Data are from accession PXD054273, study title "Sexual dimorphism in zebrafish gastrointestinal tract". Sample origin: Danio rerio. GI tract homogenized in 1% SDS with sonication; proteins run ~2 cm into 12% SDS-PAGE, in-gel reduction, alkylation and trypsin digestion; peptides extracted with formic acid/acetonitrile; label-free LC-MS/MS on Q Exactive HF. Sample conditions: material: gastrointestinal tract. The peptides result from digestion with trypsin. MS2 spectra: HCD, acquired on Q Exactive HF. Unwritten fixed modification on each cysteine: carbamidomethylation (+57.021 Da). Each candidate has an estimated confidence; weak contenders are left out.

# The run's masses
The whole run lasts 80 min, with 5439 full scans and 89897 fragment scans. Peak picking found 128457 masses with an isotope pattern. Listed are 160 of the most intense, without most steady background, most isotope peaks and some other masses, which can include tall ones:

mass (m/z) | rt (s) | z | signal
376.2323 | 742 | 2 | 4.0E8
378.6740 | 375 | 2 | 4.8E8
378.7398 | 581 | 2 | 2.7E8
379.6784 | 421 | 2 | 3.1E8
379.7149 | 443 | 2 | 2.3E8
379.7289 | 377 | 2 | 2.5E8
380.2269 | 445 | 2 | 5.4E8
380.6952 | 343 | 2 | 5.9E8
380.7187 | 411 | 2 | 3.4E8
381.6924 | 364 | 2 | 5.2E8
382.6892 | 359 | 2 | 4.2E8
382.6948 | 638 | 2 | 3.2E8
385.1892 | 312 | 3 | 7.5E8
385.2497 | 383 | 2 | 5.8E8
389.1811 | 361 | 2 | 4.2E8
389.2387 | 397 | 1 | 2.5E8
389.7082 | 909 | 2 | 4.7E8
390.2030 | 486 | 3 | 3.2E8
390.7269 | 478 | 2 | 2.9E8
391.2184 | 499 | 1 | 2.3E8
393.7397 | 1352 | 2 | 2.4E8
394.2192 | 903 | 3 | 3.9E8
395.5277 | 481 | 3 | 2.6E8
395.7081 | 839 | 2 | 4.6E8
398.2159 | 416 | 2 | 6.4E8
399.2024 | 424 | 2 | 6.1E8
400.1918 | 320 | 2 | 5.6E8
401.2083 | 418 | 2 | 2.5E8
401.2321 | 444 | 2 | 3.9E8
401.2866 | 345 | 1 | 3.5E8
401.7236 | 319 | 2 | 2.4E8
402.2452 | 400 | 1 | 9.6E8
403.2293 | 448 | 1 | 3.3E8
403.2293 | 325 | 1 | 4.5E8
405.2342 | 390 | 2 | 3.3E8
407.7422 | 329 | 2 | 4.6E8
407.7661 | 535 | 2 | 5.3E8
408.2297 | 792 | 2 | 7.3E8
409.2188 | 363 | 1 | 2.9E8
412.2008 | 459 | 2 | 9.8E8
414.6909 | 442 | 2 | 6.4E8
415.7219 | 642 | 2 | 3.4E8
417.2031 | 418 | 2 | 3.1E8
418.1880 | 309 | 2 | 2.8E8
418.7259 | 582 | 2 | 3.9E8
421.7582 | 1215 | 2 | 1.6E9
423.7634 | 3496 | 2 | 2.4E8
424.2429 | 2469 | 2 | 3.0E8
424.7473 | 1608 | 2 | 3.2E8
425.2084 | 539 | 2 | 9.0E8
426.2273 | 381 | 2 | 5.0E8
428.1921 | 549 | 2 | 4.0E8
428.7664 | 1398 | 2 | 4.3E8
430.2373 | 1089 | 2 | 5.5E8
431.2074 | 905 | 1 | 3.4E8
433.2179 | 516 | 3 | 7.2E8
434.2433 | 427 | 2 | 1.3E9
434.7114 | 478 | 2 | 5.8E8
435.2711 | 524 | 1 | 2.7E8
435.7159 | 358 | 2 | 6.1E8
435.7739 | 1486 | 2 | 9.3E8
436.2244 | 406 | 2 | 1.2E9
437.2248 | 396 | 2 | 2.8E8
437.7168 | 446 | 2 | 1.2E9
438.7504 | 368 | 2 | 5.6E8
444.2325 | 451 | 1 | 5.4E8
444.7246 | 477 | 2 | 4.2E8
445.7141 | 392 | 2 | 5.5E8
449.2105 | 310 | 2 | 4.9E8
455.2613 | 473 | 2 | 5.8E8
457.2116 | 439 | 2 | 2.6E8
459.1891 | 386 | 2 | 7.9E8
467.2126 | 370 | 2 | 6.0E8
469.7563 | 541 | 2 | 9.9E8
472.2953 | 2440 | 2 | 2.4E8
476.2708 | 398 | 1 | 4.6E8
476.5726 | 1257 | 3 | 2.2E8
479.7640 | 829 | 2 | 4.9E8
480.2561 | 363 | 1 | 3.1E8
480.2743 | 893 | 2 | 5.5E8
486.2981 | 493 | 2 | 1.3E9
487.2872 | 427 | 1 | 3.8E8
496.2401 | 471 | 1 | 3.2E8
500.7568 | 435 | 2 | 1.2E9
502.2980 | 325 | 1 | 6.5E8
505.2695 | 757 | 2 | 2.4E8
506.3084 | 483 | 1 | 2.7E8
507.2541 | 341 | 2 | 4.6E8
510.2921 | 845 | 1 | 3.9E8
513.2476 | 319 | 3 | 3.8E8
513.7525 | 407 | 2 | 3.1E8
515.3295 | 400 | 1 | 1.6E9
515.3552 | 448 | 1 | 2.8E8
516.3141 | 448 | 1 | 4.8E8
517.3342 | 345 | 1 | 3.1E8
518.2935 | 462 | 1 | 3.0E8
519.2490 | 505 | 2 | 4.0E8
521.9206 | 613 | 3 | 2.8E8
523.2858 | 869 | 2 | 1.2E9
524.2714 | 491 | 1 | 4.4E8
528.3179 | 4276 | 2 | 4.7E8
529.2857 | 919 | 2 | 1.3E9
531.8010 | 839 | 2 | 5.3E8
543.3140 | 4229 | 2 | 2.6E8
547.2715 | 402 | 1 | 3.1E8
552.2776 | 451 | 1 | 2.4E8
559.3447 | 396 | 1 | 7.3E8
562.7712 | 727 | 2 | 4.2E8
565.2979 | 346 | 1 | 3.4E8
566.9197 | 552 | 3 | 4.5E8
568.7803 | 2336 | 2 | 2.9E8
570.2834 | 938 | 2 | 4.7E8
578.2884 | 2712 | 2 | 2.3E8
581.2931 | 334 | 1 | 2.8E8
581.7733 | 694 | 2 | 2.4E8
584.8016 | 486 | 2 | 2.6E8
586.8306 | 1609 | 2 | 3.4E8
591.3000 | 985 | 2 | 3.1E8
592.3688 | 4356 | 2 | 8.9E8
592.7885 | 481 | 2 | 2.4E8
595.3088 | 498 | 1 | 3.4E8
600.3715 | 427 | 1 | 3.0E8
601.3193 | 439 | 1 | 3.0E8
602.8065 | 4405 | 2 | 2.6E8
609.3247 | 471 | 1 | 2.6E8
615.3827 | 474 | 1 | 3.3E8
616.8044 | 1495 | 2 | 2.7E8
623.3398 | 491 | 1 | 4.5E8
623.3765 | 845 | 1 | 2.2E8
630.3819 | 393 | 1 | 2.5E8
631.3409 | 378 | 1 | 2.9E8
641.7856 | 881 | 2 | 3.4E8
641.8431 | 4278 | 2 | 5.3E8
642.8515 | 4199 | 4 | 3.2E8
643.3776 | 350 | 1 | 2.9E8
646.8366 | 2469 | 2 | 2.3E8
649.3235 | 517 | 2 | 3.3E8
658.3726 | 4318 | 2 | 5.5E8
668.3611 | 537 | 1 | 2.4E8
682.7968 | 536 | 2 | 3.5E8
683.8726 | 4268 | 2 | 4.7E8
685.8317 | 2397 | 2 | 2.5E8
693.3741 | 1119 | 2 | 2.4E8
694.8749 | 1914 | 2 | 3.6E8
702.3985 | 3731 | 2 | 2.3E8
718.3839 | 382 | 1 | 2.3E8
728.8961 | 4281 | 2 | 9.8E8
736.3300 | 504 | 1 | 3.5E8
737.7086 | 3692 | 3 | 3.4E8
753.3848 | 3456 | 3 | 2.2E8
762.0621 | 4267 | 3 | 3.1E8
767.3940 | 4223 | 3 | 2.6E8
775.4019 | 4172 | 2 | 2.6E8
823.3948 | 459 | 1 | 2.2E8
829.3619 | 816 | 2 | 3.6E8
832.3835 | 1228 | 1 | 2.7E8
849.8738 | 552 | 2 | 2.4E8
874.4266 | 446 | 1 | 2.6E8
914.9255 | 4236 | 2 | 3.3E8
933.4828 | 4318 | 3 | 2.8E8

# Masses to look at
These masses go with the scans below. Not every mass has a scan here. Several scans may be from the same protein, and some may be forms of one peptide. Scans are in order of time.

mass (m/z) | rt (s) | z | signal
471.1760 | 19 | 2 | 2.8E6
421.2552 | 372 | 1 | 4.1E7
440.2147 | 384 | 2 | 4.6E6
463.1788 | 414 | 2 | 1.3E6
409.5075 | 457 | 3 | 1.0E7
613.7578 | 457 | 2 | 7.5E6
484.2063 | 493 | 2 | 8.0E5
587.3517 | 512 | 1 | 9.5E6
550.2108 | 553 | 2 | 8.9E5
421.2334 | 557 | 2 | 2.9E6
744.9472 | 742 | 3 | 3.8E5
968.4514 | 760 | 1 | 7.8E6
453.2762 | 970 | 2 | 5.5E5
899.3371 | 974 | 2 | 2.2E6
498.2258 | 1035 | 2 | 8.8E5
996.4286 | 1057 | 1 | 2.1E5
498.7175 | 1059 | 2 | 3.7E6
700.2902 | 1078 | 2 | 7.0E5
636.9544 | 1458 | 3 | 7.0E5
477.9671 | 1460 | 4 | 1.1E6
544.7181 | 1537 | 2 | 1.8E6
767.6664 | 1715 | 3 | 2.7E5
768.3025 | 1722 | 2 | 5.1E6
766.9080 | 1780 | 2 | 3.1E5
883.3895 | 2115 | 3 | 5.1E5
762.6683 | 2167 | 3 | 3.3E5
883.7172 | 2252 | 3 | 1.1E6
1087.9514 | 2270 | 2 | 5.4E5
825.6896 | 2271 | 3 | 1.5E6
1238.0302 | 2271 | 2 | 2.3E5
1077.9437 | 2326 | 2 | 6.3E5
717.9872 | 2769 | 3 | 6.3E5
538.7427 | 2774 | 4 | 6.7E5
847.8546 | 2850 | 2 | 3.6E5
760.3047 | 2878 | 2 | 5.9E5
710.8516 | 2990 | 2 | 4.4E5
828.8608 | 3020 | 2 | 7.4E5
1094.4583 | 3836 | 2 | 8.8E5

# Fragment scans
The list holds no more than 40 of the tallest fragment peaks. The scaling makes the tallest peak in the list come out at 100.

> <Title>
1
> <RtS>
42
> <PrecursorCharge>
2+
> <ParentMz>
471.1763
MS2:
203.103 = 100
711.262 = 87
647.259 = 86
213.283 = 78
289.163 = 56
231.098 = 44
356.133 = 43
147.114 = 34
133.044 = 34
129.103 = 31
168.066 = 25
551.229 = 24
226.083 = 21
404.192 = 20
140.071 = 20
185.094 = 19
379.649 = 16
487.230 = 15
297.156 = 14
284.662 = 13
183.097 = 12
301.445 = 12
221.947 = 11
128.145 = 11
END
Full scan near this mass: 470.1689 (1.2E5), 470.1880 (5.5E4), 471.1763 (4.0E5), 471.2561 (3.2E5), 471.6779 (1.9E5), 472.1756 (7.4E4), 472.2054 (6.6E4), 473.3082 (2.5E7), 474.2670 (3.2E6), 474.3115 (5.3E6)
Proposed peptide: TECM[+15.9949]DNR (near certain, 98%)
Annotation:
imm(C(cam)) 133.044
a2 203.103
b2 231.098
y2 289.163
y5(2+) 356.133
y3 404.192
y4-CH4SO 487.230
y4 551.229
y5-CH4SO 647.259
y5 711.262

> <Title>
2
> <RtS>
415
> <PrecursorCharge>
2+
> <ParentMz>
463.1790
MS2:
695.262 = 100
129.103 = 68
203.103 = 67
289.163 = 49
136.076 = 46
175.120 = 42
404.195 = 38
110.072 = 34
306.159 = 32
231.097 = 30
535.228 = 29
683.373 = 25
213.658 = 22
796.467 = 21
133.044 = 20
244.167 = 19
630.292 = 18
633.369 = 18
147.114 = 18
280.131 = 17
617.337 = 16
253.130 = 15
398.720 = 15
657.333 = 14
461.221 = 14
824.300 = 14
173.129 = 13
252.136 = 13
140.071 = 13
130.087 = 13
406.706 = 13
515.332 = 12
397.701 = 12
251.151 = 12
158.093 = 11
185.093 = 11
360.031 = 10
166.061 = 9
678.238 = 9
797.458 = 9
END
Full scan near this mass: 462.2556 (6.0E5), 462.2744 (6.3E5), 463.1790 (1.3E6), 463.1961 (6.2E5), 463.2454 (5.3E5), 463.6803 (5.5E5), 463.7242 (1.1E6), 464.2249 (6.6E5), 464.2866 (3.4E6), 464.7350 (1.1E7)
Against scan 1, this peptide measures about 15.99 Da lighter. Shared peaks include that scan's b2, y2 and y3. Shifted by that mass: scan 1's y4 to 535.228, y5 to 695.262.
Proposed peptide: TECMDNR (near certain, 99%)
Annotation:
imm(C(cam)) 133.044
y1-NH3 158.093
y1 175.120
a2 203.103
b2 231.097
y2 289.163
y3 404.195
y4 535.228
y5-NH3 678.238
y5 695.262
y6 824.300

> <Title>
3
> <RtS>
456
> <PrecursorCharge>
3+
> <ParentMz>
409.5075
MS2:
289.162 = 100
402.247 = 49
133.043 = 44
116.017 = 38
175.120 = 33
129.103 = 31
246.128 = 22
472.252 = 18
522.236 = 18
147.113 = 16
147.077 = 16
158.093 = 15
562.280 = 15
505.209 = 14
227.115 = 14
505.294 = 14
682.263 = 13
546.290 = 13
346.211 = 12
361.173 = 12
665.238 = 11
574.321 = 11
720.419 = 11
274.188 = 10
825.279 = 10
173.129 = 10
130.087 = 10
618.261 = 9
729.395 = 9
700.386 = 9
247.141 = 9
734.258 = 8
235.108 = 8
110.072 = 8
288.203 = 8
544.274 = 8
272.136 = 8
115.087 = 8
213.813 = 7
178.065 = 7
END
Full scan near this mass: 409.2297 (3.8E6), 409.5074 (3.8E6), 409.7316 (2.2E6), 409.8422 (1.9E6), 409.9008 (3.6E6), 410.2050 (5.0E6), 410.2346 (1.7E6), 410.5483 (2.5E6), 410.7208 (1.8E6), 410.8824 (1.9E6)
Proposed peptide: KSECCCLGGR (near certain, 99%)
Annotation:
imm(C(cam)) 133.043
y1-NH3 158.093
y1 175.120
y3-NH3 272.136
y3 289.162
y4 402.247
b4 505.209
y5 562.280
b5 665.238
b6 825.279

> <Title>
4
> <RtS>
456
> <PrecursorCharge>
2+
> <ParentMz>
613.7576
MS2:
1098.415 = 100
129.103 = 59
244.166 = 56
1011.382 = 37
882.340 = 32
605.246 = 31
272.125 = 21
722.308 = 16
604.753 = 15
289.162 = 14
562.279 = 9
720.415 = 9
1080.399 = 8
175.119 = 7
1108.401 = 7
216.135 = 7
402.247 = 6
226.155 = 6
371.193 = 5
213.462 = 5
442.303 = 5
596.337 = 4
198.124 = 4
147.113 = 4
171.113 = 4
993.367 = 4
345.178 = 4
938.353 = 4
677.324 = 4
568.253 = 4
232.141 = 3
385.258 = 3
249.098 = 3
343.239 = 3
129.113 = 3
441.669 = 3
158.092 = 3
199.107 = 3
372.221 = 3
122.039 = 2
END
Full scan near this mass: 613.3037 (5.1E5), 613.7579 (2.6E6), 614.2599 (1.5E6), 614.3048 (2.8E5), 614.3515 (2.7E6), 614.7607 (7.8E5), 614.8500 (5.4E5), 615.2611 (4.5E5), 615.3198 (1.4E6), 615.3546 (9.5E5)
Same neutral mass as scan 3, in a different charge state and at about the same time. Shared peaks include that scan's y1, y3, y4 and y5.
Proposed peptide: KSECCCLGGR (near certain, 99%)
Annotation:
imm(R) 129.113
y1-NH3 158.092
int LG 171.113
y1 175.119
b2-H2O 198.124
b2-NH3 199.107
b2 216.135
y2 232.141
y3 289.162
b3 345.178
y4 402.247
y7(2+) 441.669
y5 562.279
parent-H2O(2+) 604.753
parent-NH3(2+) 605.246
y6 722.308
y7 882.340
b7 938.353
y8-H2O 993.367
y8 1011.382
y9-H2O 1080.399
y9 1098.415

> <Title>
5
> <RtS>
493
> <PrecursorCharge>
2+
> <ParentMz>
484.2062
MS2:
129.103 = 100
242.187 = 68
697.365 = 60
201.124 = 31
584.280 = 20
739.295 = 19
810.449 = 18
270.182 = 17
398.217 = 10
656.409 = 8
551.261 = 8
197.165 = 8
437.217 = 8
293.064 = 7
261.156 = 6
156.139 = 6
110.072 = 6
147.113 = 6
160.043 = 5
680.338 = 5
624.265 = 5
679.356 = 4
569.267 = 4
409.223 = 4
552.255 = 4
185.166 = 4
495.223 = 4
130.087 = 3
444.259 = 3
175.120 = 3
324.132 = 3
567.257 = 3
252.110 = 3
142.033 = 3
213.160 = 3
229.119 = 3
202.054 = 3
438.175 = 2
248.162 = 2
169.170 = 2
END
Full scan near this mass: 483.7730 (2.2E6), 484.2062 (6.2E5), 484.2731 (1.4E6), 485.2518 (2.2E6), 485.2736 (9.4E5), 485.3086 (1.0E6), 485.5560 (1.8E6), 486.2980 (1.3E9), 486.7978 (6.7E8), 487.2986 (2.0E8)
Proposed peptide: DLDECSTK (very likely, 90%)
Annotation:
y1-H2O 129.103
y1-NH3 130.087
y1 147.113
a2 201.124
b2 229.119
y2 248.162
y4 495.223
y5 624.265
y6 739.295

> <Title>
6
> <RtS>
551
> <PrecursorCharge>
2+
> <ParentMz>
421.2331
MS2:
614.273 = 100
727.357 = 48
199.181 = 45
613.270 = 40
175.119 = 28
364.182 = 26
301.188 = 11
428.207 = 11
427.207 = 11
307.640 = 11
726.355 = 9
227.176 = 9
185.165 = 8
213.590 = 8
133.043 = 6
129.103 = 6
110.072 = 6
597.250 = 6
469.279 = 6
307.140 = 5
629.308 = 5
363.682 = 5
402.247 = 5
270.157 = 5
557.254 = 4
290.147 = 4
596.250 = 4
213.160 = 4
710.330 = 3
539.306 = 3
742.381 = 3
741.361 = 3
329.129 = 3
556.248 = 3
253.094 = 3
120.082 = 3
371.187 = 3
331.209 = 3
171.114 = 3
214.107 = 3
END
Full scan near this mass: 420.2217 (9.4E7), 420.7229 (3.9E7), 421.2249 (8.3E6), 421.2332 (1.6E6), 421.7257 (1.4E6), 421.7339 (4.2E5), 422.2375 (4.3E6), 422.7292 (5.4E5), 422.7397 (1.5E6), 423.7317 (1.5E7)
Proposed peptide: VLCPAPGK (very likely, 90%)
Annotation:
y1-H2O 129.103
imm(C(cam)) 133.043
a2 185.165
b2 213.160
y3 301.188
y5 469.279
y6 629.308

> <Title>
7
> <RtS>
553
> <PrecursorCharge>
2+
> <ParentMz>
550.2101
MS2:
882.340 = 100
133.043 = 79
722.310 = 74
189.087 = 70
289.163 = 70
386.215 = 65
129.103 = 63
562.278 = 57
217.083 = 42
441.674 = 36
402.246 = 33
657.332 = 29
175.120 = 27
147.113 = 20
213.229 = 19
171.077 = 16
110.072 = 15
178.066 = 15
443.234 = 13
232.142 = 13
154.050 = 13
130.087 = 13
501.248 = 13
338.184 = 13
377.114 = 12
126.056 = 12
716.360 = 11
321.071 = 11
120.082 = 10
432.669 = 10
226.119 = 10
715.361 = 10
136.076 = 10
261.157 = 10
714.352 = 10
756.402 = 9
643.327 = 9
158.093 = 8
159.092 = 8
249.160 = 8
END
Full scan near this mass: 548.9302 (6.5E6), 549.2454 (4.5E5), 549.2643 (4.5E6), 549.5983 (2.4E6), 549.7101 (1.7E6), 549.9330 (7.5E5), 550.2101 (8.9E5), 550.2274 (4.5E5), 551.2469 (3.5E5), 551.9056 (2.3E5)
Proposed peptide: SECCCLGGR isolated at M+1 (near certain, 99%)
Annotation:
imm(C(cam)) 133.043
y1-NH3 158.093
y1 175.120
a2 189.087
b2 217.083
y2 232.142
y3 289.163
int CC 321.071
b3 377.114
y4 402.246
y7(2+) 441.674
y5 562.278
y6 722.310
y7 882.340

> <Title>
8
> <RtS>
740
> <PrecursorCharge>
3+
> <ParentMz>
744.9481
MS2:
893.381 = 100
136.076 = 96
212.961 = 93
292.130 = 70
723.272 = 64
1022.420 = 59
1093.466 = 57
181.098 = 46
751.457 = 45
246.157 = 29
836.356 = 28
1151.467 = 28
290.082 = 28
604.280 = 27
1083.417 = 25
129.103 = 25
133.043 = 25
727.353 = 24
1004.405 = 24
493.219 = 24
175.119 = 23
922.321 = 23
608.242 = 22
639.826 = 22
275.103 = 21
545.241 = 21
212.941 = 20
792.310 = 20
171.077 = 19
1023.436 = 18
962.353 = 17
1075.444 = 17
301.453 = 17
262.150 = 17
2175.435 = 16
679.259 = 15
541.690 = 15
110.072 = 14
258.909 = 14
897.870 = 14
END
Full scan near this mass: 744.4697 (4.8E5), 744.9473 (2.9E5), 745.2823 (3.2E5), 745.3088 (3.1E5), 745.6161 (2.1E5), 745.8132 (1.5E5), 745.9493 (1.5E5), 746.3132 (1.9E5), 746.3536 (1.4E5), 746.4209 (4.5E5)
Proposed peptide: M[+15.9949]CKDQNECEEGLDDCASR (near certain, 99%)
Annotation:
imm(C(cam)) 133.043
y1 175.119
y2 262.150
y4 493.219
b8(2+) 541.690
y5 608.242
b5 679.259
y6 723.272
y7 836.356
y8 893.381
y9-H2O 1004.405
y9 1022.420
y10 1151.467

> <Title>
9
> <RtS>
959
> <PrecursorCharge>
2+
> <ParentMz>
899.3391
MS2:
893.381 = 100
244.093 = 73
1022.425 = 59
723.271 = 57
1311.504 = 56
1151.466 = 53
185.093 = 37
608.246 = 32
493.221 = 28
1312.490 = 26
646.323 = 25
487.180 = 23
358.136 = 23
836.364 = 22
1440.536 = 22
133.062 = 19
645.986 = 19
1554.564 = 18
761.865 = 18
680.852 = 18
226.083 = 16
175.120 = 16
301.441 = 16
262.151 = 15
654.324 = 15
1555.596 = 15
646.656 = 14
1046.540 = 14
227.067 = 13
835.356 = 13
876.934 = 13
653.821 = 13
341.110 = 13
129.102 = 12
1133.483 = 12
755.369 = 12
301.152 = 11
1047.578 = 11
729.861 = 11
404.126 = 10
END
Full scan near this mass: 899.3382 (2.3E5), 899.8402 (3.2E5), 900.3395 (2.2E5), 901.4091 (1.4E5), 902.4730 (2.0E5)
Against scan 8, this peptide measures about 435.16 Da lighter. Shared peaks include that scan's y2, y4, y5, y6, y7, y8, y9 and y10. Shifted by that mass: scan 8's b5 to 244.093 (b2 here).
Proposed peptide: DQNECEEGLDDCASR (near certain, 99%)
Annotation:
y1 175.120
b2-H2O 226.083
b2-NH3 227.067
b2 244.093
y2 262.151
b3-NH3 341.110
b3 358.136
int NEC 404.126
b4 487.180
y4 493.221
y5 608.246
y6 723.271
y7 836.364
y8 893.381
y9 1022.425
y10 1151.466
y11 1311.504
y12 1440.536
y13 1554.564

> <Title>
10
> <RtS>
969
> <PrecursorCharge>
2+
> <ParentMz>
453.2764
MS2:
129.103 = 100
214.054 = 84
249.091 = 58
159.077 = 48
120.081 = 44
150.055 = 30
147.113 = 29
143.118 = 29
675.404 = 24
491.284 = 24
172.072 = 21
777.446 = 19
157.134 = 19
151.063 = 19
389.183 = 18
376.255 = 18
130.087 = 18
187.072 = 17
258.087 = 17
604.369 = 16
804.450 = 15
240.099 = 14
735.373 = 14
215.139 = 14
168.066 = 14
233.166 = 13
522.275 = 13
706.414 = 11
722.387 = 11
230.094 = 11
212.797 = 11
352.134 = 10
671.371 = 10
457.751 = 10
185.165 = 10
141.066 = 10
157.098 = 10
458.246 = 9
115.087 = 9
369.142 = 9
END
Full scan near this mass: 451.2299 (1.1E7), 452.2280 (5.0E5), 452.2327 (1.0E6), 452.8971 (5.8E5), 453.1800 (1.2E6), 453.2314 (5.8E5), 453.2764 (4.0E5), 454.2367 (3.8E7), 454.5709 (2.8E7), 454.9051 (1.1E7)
Proposed peptide: KAFAELVK (very likely, 90%)
Annotation:
imm(F) 120.081
y1-H2O 129.103
y1-NH3 130.087
y1 147.113
y6 706.414
y7 777.446
Probably co-isolated: DAIEQEAIDTKK/3 at m/z 454.24, with b2 187.072, y3 376.255, y4 491.284, y5 604.369, y6 675.404, y7 804.450

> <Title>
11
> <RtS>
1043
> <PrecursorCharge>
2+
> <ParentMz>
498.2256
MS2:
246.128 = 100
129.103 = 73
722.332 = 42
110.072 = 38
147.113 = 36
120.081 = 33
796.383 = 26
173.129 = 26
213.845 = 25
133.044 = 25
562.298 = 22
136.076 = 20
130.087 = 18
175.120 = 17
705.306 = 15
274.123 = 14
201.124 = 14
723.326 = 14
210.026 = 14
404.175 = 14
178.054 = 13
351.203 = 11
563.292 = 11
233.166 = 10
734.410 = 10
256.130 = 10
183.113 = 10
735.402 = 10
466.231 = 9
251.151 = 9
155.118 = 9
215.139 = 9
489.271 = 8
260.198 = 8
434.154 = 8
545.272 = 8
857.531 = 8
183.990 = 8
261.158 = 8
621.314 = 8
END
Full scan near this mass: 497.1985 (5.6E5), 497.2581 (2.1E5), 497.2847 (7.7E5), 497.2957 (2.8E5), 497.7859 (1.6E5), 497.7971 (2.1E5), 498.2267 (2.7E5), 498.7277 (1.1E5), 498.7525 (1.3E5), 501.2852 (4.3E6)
Proposed peptide: CICPNGFK (near certain, 99%)
Annotation:
imm(F) 120.081
y1-H2O 129.103
y1-NH3 130.087
a1 133.044
y1 147.113
a2 246.128
b2 274.123
y3 351.203
b3 434.154
y5-NH3 545.272
y5 562.298
y6-NH3 705.306
y6 722.332

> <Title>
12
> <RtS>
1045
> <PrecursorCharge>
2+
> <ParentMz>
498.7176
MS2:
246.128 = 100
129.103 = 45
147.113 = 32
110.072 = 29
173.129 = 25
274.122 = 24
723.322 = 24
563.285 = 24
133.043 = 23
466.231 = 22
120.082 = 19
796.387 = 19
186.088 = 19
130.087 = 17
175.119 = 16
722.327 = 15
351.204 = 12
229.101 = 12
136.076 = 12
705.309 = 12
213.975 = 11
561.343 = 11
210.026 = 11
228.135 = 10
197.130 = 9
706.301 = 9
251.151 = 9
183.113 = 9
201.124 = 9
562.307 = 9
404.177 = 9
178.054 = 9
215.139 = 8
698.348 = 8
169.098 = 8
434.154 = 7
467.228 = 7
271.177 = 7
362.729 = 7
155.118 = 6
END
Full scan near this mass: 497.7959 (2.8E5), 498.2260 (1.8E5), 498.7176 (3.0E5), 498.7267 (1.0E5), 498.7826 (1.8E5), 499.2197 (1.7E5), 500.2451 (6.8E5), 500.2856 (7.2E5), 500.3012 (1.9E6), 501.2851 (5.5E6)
Compared with scan 11, this peptide measures about 0.98 Da heavier. The peaks in common include scan 11's b2, b3, y1 and y3. Moved by the same mass: scan 11's y5 to 563.285, y6 to 723.322.
Proposed peptide: CICPN[+0.9840]GFK (near certain, 99%)
Annotation:
imm(F) 120.082
y1-H2O 129.103
y1-NH3 130.087
a1 133.043
y1 147.113
a2 246.128
b2 274.122
y3 351.204
b3 434.154
y4 466.231
y5 563.285
y6 723.322

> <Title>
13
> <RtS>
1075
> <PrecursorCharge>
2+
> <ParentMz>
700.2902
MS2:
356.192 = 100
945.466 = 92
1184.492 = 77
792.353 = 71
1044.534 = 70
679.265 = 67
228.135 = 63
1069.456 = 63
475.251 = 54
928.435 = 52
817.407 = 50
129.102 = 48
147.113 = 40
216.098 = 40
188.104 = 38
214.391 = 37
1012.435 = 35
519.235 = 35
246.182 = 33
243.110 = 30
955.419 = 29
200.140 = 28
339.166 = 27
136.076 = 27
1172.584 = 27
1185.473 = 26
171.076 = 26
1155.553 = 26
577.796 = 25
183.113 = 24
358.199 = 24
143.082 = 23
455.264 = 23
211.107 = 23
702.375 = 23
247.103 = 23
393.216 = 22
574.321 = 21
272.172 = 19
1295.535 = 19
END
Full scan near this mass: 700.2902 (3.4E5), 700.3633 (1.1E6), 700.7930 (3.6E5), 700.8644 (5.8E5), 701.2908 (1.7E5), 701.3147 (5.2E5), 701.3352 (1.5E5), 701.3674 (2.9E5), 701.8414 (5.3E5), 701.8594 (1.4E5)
Proposed peptide: NTDGGYLCSCPR (near certain, 99%)
Annotation:
imm(Y) 136.076
a2 188.104
b2 216.098
y2 272.172
y4 519.235
y5 679.265
y6 792.353
y7 955.419
y8 1012.435
y9 1069.456
y10 1184.492

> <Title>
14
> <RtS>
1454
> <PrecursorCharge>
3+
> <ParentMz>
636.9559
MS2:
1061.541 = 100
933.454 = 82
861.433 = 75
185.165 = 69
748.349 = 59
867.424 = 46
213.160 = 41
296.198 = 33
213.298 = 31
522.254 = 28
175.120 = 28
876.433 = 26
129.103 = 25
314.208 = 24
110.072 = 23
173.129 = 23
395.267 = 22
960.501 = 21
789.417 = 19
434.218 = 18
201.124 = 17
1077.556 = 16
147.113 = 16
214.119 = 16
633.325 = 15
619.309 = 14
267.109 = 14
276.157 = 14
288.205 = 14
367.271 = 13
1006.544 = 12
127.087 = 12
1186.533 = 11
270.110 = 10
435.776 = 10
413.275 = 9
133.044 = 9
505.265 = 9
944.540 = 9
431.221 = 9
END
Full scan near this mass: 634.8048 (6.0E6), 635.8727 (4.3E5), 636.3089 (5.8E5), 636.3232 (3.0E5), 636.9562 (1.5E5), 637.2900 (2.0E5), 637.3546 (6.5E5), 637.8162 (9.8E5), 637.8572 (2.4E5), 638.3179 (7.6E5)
Proposed peptide: GPDCELCPLPGHTHYR (likely, 80%) / other (long shot, 20%)
Annotation:
imm(H) 110.072
a2 127.087
imm(C(cam)) 133.044
y1 175.120
b3 270.110
y7(2+) 434.218
y10(2+) 619.309
y7 867.424
y9 1077.556

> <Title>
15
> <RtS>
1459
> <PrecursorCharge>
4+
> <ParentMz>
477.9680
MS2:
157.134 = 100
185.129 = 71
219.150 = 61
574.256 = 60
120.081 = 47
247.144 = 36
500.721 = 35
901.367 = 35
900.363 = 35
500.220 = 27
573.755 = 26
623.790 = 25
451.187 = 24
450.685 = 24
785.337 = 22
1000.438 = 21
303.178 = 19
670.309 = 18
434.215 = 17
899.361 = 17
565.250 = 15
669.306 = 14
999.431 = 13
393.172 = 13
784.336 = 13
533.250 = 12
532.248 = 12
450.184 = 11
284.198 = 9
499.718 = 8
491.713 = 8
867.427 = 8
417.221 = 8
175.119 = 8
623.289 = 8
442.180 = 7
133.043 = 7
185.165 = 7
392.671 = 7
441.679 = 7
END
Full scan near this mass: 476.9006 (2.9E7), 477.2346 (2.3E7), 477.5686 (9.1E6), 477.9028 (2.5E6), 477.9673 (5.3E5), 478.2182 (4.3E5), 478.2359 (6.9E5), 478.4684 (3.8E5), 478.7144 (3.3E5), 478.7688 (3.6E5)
Proposed peptide: GPDCELCPLPGHTHYR (long shot, 25%) / other (likely, 75%)
Annotation:
imm(C(cam)) 133.043
y1 175.119
y7(2+) 434.215
y7 867.427

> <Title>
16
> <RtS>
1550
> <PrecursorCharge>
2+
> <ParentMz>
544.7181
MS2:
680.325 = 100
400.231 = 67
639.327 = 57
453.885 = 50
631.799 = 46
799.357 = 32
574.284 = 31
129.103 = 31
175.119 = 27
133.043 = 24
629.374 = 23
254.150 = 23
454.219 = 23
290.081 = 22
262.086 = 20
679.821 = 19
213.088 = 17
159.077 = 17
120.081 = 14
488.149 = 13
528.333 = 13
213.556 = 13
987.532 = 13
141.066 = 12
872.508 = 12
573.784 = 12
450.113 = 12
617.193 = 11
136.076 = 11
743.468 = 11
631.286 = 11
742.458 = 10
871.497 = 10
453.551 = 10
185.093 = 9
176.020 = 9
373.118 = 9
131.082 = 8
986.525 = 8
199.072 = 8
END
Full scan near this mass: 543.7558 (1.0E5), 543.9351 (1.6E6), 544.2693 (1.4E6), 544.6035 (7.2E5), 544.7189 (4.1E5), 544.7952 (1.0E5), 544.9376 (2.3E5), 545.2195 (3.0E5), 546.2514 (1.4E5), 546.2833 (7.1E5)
Proposed peptide: CECPFGYR (very likely, 90%)
Annotation:
imm(F) 120.081
a1 133.043
imm(Y) 136.076
y1 175.119
a2 262.086
b2 290.081
b3 450.113
y5 639.327
y6 799.357

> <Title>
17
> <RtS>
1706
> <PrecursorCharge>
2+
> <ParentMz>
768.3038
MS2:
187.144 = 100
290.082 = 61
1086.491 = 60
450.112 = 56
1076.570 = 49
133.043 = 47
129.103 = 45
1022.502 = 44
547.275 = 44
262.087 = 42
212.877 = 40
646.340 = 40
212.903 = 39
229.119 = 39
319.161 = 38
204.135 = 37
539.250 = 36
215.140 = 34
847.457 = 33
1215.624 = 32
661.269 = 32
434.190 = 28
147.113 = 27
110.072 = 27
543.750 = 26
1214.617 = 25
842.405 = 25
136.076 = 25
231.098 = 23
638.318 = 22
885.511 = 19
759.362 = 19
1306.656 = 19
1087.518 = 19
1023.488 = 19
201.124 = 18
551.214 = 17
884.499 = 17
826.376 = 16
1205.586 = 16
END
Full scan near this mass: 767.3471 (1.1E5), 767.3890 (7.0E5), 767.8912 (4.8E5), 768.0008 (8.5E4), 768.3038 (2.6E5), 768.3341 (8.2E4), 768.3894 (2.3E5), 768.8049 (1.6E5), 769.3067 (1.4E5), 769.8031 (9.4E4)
Proposed peptide: CECPM[+15.9949]GFVYNDK (near certain, 99%)
Annotation:
y1-H2O 129.103
a1 133.043
imm(Y) 136.076
y1 147.113
a2 262.087
b2 290.082
b3 450.112
y4 539.250
y9(2+) 543.750
y5 638.318
y7 842.405
y9-CH4SO 1022.502
y9 1086.491

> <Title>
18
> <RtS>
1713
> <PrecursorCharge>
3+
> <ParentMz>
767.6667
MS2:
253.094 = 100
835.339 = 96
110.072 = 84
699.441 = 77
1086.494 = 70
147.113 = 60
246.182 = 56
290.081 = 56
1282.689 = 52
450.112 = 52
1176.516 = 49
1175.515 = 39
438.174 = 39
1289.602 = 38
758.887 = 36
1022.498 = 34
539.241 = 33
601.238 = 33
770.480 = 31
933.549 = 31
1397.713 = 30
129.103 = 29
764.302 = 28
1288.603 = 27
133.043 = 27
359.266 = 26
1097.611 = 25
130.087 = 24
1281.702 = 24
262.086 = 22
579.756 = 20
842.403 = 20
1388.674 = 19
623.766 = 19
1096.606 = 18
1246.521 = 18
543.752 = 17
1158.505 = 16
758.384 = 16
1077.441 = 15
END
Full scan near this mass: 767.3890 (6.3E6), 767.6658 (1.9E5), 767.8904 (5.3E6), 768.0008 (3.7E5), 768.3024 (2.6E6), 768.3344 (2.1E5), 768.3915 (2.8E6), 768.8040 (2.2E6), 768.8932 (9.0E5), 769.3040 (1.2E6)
Proposed peptide: KM[+15.9949]CPLGPGYTTDGQDIDECK (toss-up, 60%) / other (toss-up, 40%)
Annotation:
y1-H2O 129.103
y1-NH3 130.087
imm(C(cam)) 133.043
y1 147.113
Probably co-isolated: CECPM[+15.9949]GFVYNDK/2 at m/z 768.30, with b2 290.081, b3 450.112, y7 842.403, y9 1086.494, y10 1246.521

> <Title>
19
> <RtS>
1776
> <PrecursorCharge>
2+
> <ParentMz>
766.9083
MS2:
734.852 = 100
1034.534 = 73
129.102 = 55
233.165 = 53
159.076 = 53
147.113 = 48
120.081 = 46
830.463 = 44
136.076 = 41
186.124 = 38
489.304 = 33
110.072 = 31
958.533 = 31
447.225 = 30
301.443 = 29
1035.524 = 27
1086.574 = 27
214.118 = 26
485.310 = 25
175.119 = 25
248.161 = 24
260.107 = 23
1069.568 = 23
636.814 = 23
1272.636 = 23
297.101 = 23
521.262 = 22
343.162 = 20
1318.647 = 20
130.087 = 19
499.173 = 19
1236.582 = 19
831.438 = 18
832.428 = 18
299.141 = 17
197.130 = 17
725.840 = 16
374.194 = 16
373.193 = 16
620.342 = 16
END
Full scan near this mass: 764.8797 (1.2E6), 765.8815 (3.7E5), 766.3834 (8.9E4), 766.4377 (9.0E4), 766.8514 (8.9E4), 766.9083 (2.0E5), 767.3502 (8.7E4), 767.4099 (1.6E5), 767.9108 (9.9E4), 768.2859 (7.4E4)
Proposed peptide: unassigned

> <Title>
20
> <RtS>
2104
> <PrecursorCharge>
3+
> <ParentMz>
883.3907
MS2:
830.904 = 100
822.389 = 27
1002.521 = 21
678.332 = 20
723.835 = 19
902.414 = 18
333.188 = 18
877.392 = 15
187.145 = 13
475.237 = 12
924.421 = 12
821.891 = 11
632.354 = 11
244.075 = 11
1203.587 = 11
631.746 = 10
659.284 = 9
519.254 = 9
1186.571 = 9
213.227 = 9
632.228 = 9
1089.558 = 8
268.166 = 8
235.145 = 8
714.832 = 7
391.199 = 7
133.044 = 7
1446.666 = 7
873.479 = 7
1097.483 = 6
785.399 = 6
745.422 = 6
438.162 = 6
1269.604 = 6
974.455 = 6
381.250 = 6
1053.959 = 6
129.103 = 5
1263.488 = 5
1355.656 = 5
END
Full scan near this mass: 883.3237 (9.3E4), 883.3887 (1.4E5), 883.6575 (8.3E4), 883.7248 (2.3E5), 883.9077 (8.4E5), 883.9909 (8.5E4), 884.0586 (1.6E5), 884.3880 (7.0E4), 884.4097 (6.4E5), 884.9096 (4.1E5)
Proposed peptide: QPGGDSCVDLNECSVKPGICENGR (toss-up, 60%) / other (toss-up, 40%)
Annotation:
imm(C(cam)) 133.044
b5-NH3 438.162
parent-H2O(3+) 877.392
y8 902.414
y16(2+) 924.421
y18(2+) 1053.959
y19(2+) 1097.483

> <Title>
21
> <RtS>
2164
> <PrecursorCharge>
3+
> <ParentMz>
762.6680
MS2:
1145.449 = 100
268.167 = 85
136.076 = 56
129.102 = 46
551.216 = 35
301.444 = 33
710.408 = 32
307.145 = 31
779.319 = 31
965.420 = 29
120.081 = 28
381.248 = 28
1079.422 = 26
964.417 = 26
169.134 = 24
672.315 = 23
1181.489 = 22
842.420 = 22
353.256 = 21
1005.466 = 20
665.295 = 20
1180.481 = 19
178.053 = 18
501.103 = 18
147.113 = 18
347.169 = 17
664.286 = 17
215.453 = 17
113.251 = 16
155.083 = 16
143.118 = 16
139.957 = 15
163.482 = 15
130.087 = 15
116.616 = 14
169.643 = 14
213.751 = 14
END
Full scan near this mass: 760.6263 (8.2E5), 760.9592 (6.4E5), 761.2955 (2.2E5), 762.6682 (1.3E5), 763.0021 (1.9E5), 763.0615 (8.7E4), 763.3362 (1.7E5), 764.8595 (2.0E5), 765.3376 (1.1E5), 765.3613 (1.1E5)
Proposed peptide: KMCPLGPGYTTDGQDIDECK isolated at M+1 (very likely, 90%)
Annotation:
y1-H2O 129.102
y1-NH3 130.087
imm(Y) 136.076
y1 147.113
int PLG 268.167
y2 307.145
y4 551.216
y5 664.286
y5 iso1 665.295
y6 779.319
y8 964.417
y8 iso1 965.420
y9 1079.422
y10 1180.481
y10 iso1 1181.489

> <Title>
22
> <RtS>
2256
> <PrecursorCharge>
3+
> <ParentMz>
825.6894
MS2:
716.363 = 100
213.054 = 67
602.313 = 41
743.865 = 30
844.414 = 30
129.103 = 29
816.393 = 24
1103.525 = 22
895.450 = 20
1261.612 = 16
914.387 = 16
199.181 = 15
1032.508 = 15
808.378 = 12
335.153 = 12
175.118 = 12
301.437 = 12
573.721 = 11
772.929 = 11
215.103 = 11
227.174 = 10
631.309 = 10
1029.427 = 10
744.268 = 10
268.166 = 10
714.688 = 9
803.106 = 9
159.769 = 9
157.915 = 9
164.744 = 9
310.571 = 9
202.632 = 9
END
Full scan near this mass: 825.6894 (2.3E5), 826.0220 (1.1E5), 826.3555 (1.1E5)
Proposed peptide: SHSTDDTAVDVDECVQNPGICR (very likely, 90%)
Annotation:
y1 175.118
int VD 215.103
int PGI 268.166
y2 335.153
y5 602.313
y6 716.363
b7 744.268
y7 844.414
b9 914.387
b10 1029.427
y9 1103.525

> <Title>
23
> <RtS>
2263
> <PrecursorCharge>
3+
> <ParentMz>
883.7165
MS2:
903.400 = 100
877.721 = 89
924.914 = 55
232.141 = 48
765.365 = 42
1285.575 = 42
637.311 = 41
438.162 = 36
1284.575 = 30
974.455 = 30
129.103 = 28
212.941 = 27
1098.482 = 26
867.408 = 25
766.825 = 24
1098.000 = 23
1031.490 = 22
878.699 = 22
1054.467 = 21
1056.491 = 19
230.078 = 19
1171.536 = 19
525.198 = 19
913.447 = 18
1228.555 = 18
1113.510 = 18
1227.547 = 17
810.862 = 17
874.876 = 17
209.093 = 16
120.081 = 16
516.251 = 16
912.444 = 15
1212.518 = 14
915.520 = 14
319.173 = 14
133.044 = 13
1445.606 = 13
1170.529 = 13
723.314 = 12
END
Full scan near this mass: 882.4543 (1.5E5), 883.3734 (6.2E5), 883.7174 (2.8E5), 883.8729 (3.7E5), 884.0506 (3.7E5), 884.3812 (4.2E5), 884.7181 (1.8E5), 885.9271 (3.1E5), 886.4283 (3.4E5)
Proposed peptide: QPGGDSCVDLNECSVKPGICEN[+0.9840]GR (very likely, 90%)
Annotation:
imm(C(cam)) 133.044
b2-NH3 209.093
int GGD 230.078
y2 232.141
b5-NH3 438.162
y9(2+) 516.251
b6-NH3 525.198
y14(2+) 810.862
y15(2+) 867.408
parent-H2O(3+) 877.721
y8 903.400
y16(2+) 924.914
y17(2+) 974.455
y9 1031.490
y18(2+) 1054.467
y22(2+) 1212.518

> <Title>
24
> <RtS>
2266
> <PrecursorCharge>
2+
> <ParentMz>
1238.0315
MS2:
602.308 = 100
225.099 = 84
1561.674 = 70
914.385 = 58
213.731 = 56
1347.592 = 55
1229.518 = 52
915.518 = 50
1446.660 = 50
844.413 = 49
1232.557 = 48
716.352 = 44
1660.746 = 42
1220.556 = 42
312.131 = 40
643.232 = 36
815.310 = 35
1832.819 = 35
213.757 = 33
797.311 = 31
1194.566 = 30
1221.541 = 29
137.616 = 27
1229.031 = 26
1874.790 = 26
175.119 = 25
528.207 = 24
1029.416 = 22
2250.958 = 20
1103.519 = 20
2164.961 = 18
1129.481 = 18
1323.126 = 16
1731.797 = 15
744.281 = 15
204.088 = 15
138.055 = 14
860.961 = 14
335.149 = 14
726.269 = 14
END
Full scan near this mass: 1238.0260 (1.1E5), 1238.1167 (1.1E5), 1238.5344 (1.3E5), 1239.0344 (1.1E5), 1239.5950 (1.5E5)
The same neutral mass as scan 22, at another charge and at about the same time. Recurring here: scan 22's b9, b10, y1, y2, y5, y6, y7 and y9.
Proposed peptide: SHSTDDTAVDVDECVQNPGICR (near certain, 99%)
Annotation:
y1 175.119
b2 225.099
b3 312.131
y2 335.149
b5 528.207
y5 602.308
b6 643.232
y6 716.352
b7-H2O 726.269
b7 744.281
b8-H2O 797.311
b8 815.310
y7 844.413
b9 914.385
b10 1029.416
y9 1103.519
parent-H2O(2+) 1229.031
parent-NH3(2+) 1229.518
y10 1232.557
y11 1347.592
y12 1446.660
y13 1561.674
y14 1660.746
y15 1731.797
y16 1832.819
y20 2250.958

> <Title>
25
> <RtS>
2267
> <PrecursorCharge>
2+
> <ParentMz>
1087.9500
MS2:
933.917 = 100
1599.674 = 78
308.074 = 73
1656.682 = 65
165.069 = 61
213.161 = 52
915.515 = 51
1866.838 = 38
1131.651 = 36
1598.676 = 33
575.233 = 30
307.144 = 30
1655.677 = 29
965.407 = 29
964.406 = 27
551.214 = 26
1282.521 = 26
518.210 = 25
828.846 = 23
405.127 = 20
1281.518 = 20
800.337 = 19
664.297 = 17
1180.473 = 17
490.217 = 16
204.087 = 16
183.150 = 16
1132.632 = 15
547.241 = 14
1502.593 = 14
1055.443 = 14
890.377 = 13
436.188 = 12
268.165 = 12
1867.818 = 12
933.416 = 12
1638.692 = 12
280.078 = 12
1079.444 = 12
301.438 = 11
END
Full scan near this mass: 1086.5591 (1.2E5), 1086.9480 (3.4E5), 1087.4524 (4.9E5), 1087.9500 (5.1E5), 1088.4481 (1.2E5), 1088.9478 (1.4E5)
Proposed peptide: M[+15.9949]CPLGPGYTTDGQDIDECK isolated at M+2 (near certain, 99%)
Annotation:
int PLG 268.165
a2 280.078
y2 307.144
b2 308.074
b3 405.127
y3 436.188
a4 490.217
b4 518.210
a5 547.241
y4 551.214
b5 575.233
y5 664.297
y17(2+) 933.416
y17(2+) iso1 933.917
y8 964.406
y8 iso1 965.407
y9 1079.444
y10 1180.473
y11 1281.518
y11 iso1 1282.521
y14 1598.676
y14 iso1 1599.674
y15 1655.677
y15 iso1 1656.682

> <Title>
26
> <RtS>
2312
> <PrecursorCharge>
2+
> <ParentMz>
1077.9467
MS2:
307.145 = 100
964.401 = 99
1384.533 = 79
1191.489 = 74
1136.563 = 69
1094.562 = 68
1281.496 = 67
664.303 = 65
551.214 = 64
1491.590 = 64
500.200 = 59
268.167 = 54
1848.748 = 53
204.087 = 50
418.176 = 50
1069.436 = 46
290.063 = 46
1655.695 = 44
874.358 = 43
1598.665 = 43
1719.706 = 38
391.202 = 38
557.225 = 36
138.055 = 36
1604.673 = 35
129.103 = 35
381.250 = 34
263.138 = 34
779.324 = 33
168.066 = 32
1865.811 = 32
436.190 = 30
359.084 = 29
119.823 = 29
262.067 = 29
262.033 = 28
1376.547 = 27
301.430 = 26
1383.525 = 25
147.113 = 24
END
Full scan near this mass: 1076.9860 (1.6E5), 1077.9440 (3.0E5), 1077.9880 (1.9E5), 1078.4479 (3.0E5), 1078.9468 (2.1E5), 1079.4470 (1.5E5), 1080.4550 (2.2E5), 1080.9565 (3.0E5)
Proposed peptide: unidentified

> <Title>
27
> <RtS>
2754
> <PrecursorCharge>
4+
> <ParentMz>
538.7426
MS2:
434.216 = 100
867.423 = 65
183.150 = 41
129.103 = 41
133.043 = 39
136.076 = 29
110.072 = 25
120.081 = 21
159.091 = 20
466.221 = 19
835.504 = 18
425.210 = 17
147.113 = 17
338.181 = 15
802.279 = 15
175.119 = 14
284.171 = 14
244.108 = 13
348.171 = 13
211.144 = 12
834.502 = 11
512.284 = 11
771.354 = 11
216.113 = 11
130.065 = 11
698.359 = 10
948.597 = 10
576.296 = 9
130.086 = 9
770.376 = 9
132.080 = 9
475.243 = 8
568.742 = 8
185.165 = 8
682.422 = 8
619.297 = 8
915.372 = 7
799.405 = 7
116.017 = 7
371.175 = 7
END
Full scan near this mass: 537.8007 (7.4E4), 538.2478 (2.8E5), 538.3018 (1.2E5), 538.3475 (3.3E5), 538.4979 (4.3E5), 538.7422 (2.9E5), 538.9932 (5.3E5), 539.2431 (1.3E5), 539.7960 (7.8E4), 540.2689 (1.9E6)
Proposed peptide: GWGPDCELCPLPGHTHYR (near certain, 99%)
Annotation:
imm(H) 110.072
imm(C(cam)) 133.043
imm(Y) 136.076
imm(W) 159.091
y1 175.119
int PL-CO 183.150
int PL 211.144
a2 216.113
b2 244.108
y2 338.181
y5-H2O(2+) 348.171
int LCP 371.175
y7-H2O(2+) 425.210
y7(2+) 434.216
y3 475.243
y4 576.296
y10(2+) 619.297
y6 770.376
b7 802.279
y7 867.423
b8 915.372

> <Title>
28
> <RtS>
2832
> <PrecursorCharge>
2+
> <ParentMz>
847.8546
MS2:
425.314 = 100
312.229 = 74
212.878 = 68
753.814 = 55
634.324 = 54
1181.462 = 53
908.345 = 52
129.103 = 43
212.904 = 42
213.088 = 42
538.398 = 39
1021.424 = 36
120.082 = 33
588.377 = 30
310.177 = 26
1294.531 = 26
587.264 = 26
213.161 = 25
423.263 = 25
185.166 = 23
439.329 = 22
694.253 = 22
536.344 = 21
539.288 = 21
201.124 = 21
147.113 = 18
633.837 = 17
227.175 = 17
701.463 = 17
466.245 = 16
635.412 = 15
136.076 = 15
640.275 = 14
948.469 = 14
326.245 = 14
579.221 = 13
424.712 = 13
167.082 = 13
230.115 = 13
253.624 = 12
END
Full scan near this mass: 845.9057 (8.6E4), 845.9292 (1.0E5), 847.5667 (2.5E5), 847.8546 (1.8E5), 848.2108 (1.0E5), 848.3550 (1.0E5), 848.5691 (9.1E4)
Proposed peptide: STPDLCIDVDECDR (near certain, 99%)
Annotation:
y4 579.221
y5 694.253
y12(2+) 753.814
y7 908.345
y8 1021.424
y9 1181.462
y10 1294.531

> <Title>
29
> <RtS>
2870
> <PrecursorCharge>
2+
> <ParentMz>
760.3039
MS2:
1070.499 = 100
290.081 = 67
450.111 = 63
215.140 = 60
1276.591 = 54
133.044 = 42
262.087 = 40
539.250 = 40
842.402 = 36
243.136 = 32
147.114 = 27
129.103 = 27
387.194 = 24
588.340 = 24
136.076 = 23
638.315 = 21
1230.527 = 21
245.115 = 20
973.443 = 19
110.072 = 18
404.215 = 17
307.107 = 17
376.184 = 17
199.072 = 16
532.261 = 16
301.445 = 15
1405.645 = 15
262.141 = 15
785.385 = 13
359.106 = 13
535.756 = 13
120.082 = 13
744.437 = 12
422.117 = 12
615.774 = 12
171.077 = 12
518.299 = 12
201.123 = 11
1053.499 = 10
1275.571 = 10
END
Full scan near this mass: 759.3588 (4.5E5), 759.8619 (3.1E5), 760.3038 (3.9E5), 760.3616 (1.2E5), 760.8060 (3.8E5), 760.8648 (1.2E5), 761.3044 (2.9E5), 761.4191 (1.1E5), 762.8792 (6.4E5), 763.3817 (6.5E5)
Against scan 17, this peptide measures about 16.00 Da lighter. The peaks in common include scan 17's b2, b3, y1, y4, y5 and y7. Moved by the same mass, divided by the ion's charge: that scan's y9 to 1070.499, y9(2+) to 535.756.
Proposed peptide: CECPMGFVYNDK (near certain, 99%)
Annotation:
imm(F) 120.082
y1-H2O 129.103
a1 133.044
imm(Y) 136.076
y1 147.114
y2-NH3 245.115
a2 262.087
y2 262.141
b2 290.081
y3 376.184
a3 422.117
b3 450.111
int PMGFV 532.261
y9(2+) 535.756
y4 539.250
y10(2+) 615.774
y5 638.315
y6 785.385
y7 842.402
y8 973.443
y9 1070.499
y10 1230.527

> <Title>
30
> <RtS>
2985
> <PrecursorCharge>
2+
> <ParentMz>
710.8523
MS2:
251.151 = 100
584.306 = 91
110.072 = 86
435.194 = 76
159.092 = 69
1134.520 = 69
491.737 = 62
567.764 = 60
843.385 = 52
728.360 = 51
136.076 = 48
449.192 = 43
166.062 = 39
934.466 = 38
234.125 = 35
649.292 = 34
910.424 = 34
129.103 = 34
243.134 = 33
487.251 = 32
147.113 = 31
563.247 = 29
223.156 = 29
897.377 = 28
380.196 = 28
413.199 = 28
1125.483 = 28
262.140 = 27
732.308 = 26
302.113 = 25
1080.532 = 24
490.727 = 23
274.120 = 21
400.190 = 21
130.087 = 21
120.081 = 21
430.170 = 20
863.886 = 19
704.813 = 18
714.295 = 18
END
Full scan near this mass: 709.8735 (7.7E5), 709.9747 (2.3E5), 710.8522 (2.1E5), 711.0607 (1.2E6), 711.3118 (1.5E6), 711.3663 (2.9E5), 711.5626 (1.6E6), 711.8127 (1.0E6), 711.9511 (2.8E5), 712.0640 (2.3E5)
Proposed peptide: none found

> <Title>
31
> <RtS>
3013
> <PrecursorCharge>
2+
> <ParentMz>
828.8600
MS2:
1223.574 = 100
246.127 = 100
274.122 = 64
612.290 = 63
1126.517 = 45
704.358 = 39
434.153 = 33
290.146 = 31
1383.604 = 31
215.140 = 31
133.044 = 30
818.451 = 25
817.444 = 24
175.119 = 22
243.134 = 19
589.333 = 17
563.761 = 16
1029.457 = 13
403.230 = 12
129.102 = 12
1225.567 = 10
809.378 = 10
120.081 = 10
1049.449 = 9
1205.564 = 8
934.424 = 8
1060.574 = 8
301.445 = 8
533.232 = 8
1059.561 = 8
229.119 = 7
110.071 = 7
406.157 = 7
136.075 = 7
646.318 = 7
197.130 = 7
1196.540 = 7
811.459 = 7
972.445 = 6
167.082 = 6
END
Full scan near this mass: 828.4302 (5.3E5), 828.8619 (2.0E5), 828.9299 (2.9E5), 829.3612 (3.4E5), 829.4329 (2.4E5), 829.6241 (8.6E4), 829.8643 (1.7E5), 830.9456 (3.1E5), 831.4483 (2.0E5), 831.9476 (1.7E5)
Proposed peptide: CICPPGYYLQDDR (near certain, 99%)
Annotation:
a1 133.044
imm(Y) 136.075
y1 175.119
a2 246.127
b2 274.122
y2 290.146
a3 406.157
b3 434.153
y4 533.232
y9(2+) 563.761
y10(2+) 612.290
y5 646.318
y6 809.378
y7 972.445
y8 1029.457
y9 1126.517
y10-H2O 1205.564
y10 1223.574
y11 1383.604

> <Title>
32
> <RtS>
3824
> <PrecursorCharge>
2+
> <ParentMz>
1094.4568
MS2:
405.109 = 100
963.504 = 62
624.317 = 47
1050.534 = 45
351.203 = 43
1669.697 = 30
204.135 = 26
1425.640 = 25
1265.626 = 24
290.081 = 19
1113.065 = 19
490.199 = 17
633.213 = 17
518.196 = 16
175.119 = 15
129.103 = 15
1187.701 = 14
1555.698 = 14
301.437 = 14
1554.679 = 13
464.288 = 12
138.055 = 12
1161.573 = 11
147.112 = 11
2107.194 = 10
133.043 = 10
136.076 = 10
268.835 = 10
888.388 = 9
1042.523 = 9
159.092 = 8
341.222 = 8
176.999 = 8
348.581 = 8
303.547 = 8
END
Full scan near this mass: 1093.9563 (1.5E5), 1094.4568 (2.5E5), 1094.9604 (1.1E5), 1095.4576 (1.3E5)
Proposed peptide: CEDIDECSQSPEICIFGK isolated at M+1 (near certain, 99%)
Annotation:
y1-H2O 129.103
a1 133.043
y1 147.112
y2 204.135
b2 290.081
y3 351.203
b3 405.109
y4 464.288
a4 490.199
b4 518.196
y5 624.317
b5 633.213
y8 963.504
y9 1050.534
y10-NH3 1161.573
y11 1265.626
y12 1425.640
y13 1554.679
y14 1669.697

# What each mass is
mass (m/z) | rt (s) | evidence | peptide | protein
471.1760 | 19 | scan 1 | TECM[+15.9949]DNR | fbn1
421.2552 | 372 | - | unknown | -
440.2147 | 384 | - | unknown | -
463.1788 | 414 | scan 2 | TECMDNR | fbn1
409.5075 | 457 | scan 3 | KSECCCLGGR | fbn1
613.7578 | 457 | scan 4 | KSECCCLGGR | fbn1
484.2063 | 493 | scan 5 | DLDECSTK | fbn1
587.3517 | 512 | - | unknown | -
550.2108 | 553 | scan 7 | SECCCLGGR isolated at M+1 | fbn1
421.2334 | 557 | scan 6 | VLCPAPGK | fbn1
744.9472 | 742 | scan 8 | M[+15.9949]CKDQNECEEGLDDCASR | fbn1
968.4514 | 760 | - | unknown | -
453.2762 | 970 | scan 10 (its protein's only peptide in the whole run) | KAFAELVK | ftr78 (rests on one peptide)
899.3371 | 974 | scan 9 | DQNECEEGLDDCASR | fbn1
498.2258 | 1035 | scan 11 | CICPNGFK | fbn1
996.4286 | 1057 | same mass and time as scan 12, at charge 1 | CICPN[+0.9840]GFK | fbn1
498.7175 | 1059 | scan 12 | CICPN[+0.9840]GFK | fbn1
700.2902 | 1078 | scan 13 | NTDGGYLCSCPR | fbn1
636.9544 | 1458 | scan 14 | GPDCELCPLPGHTHYR (uncertain) | fbn1, if the peptide is right
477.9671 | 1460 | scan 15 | GPDCELCPLPGHTHYR (only a guess) | fbn1, if the peptide is right
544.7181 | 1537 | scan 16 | CECPFGYR | fbn1
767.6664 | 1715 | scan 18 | KM[+15.9949]CPLGPGYTTDGQDIDECK (uncertain) | fbn1, if the peptide is right
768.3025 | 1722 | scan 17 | CECPM[+15.9949]GFVYNDK | fbn1
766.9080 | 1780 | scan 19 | unknown | -
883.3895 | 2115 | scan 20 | QPGGDSCVDLNECSVKPGICENGR (uncertain) | fbn1, if the peptide is right
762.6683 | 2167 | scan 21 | KMCPLGPGYTTDGQDIDECK isolated at M+1 | fbn1
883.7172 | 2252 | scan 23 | QPGGDSCVDLNECSVKPGICEN[+0.9840]GR | fbn1
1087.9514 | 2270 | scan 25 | M[+15.9949]CPLGPGYTTDGQDIDECK isolated at M+2 | fbn1
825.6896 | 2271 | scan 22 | SHSTDDTAVDVDECVQNPGICR | fbn1
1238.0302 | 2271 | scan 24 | SHSTDDTAVDVDECVQNPGICR | fbn1
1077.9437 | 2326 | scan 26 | unknown | -
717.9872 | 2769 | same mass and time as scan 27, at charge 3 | GWGPDCELCPLPGHTHYR | fbn1
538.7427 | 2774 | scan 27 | GWGPDCELCPLPGHTHYR | fbn1
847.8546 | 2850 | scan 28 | STPDLCIDVDECDR | fbn1
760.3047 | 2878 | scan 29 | CECPMGFVYNDK | fbn1
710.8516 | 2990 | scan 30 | unknown | -
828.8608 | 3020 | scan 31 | CICPPGYYLQDDR | fbn1
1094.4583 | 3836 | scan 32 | CEDIDECSQSPEICIFGK isolated at M+1 | fbn1

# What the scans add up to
- Scans 1, 2, 3, 4, 5, 6, 7, 8, 9, 11, 12, 13, 16, 17, 21, 22, 23, 24, 25, 27, 28, 29, 31 and 32: 19 peptides of Fibrillin-1 (fbn1, A0AC58HW06). These scans cover residues 1832-1843, 1915-1936, 2036-2066, 2148-2177, 2190-2197, 2285-2302, 2324-2347, 2370-2376, 2401-2448, 2502-2513 and 2526-2533 of its 2898 residues. Scans 14, 15, 18 and 20 may belong here too.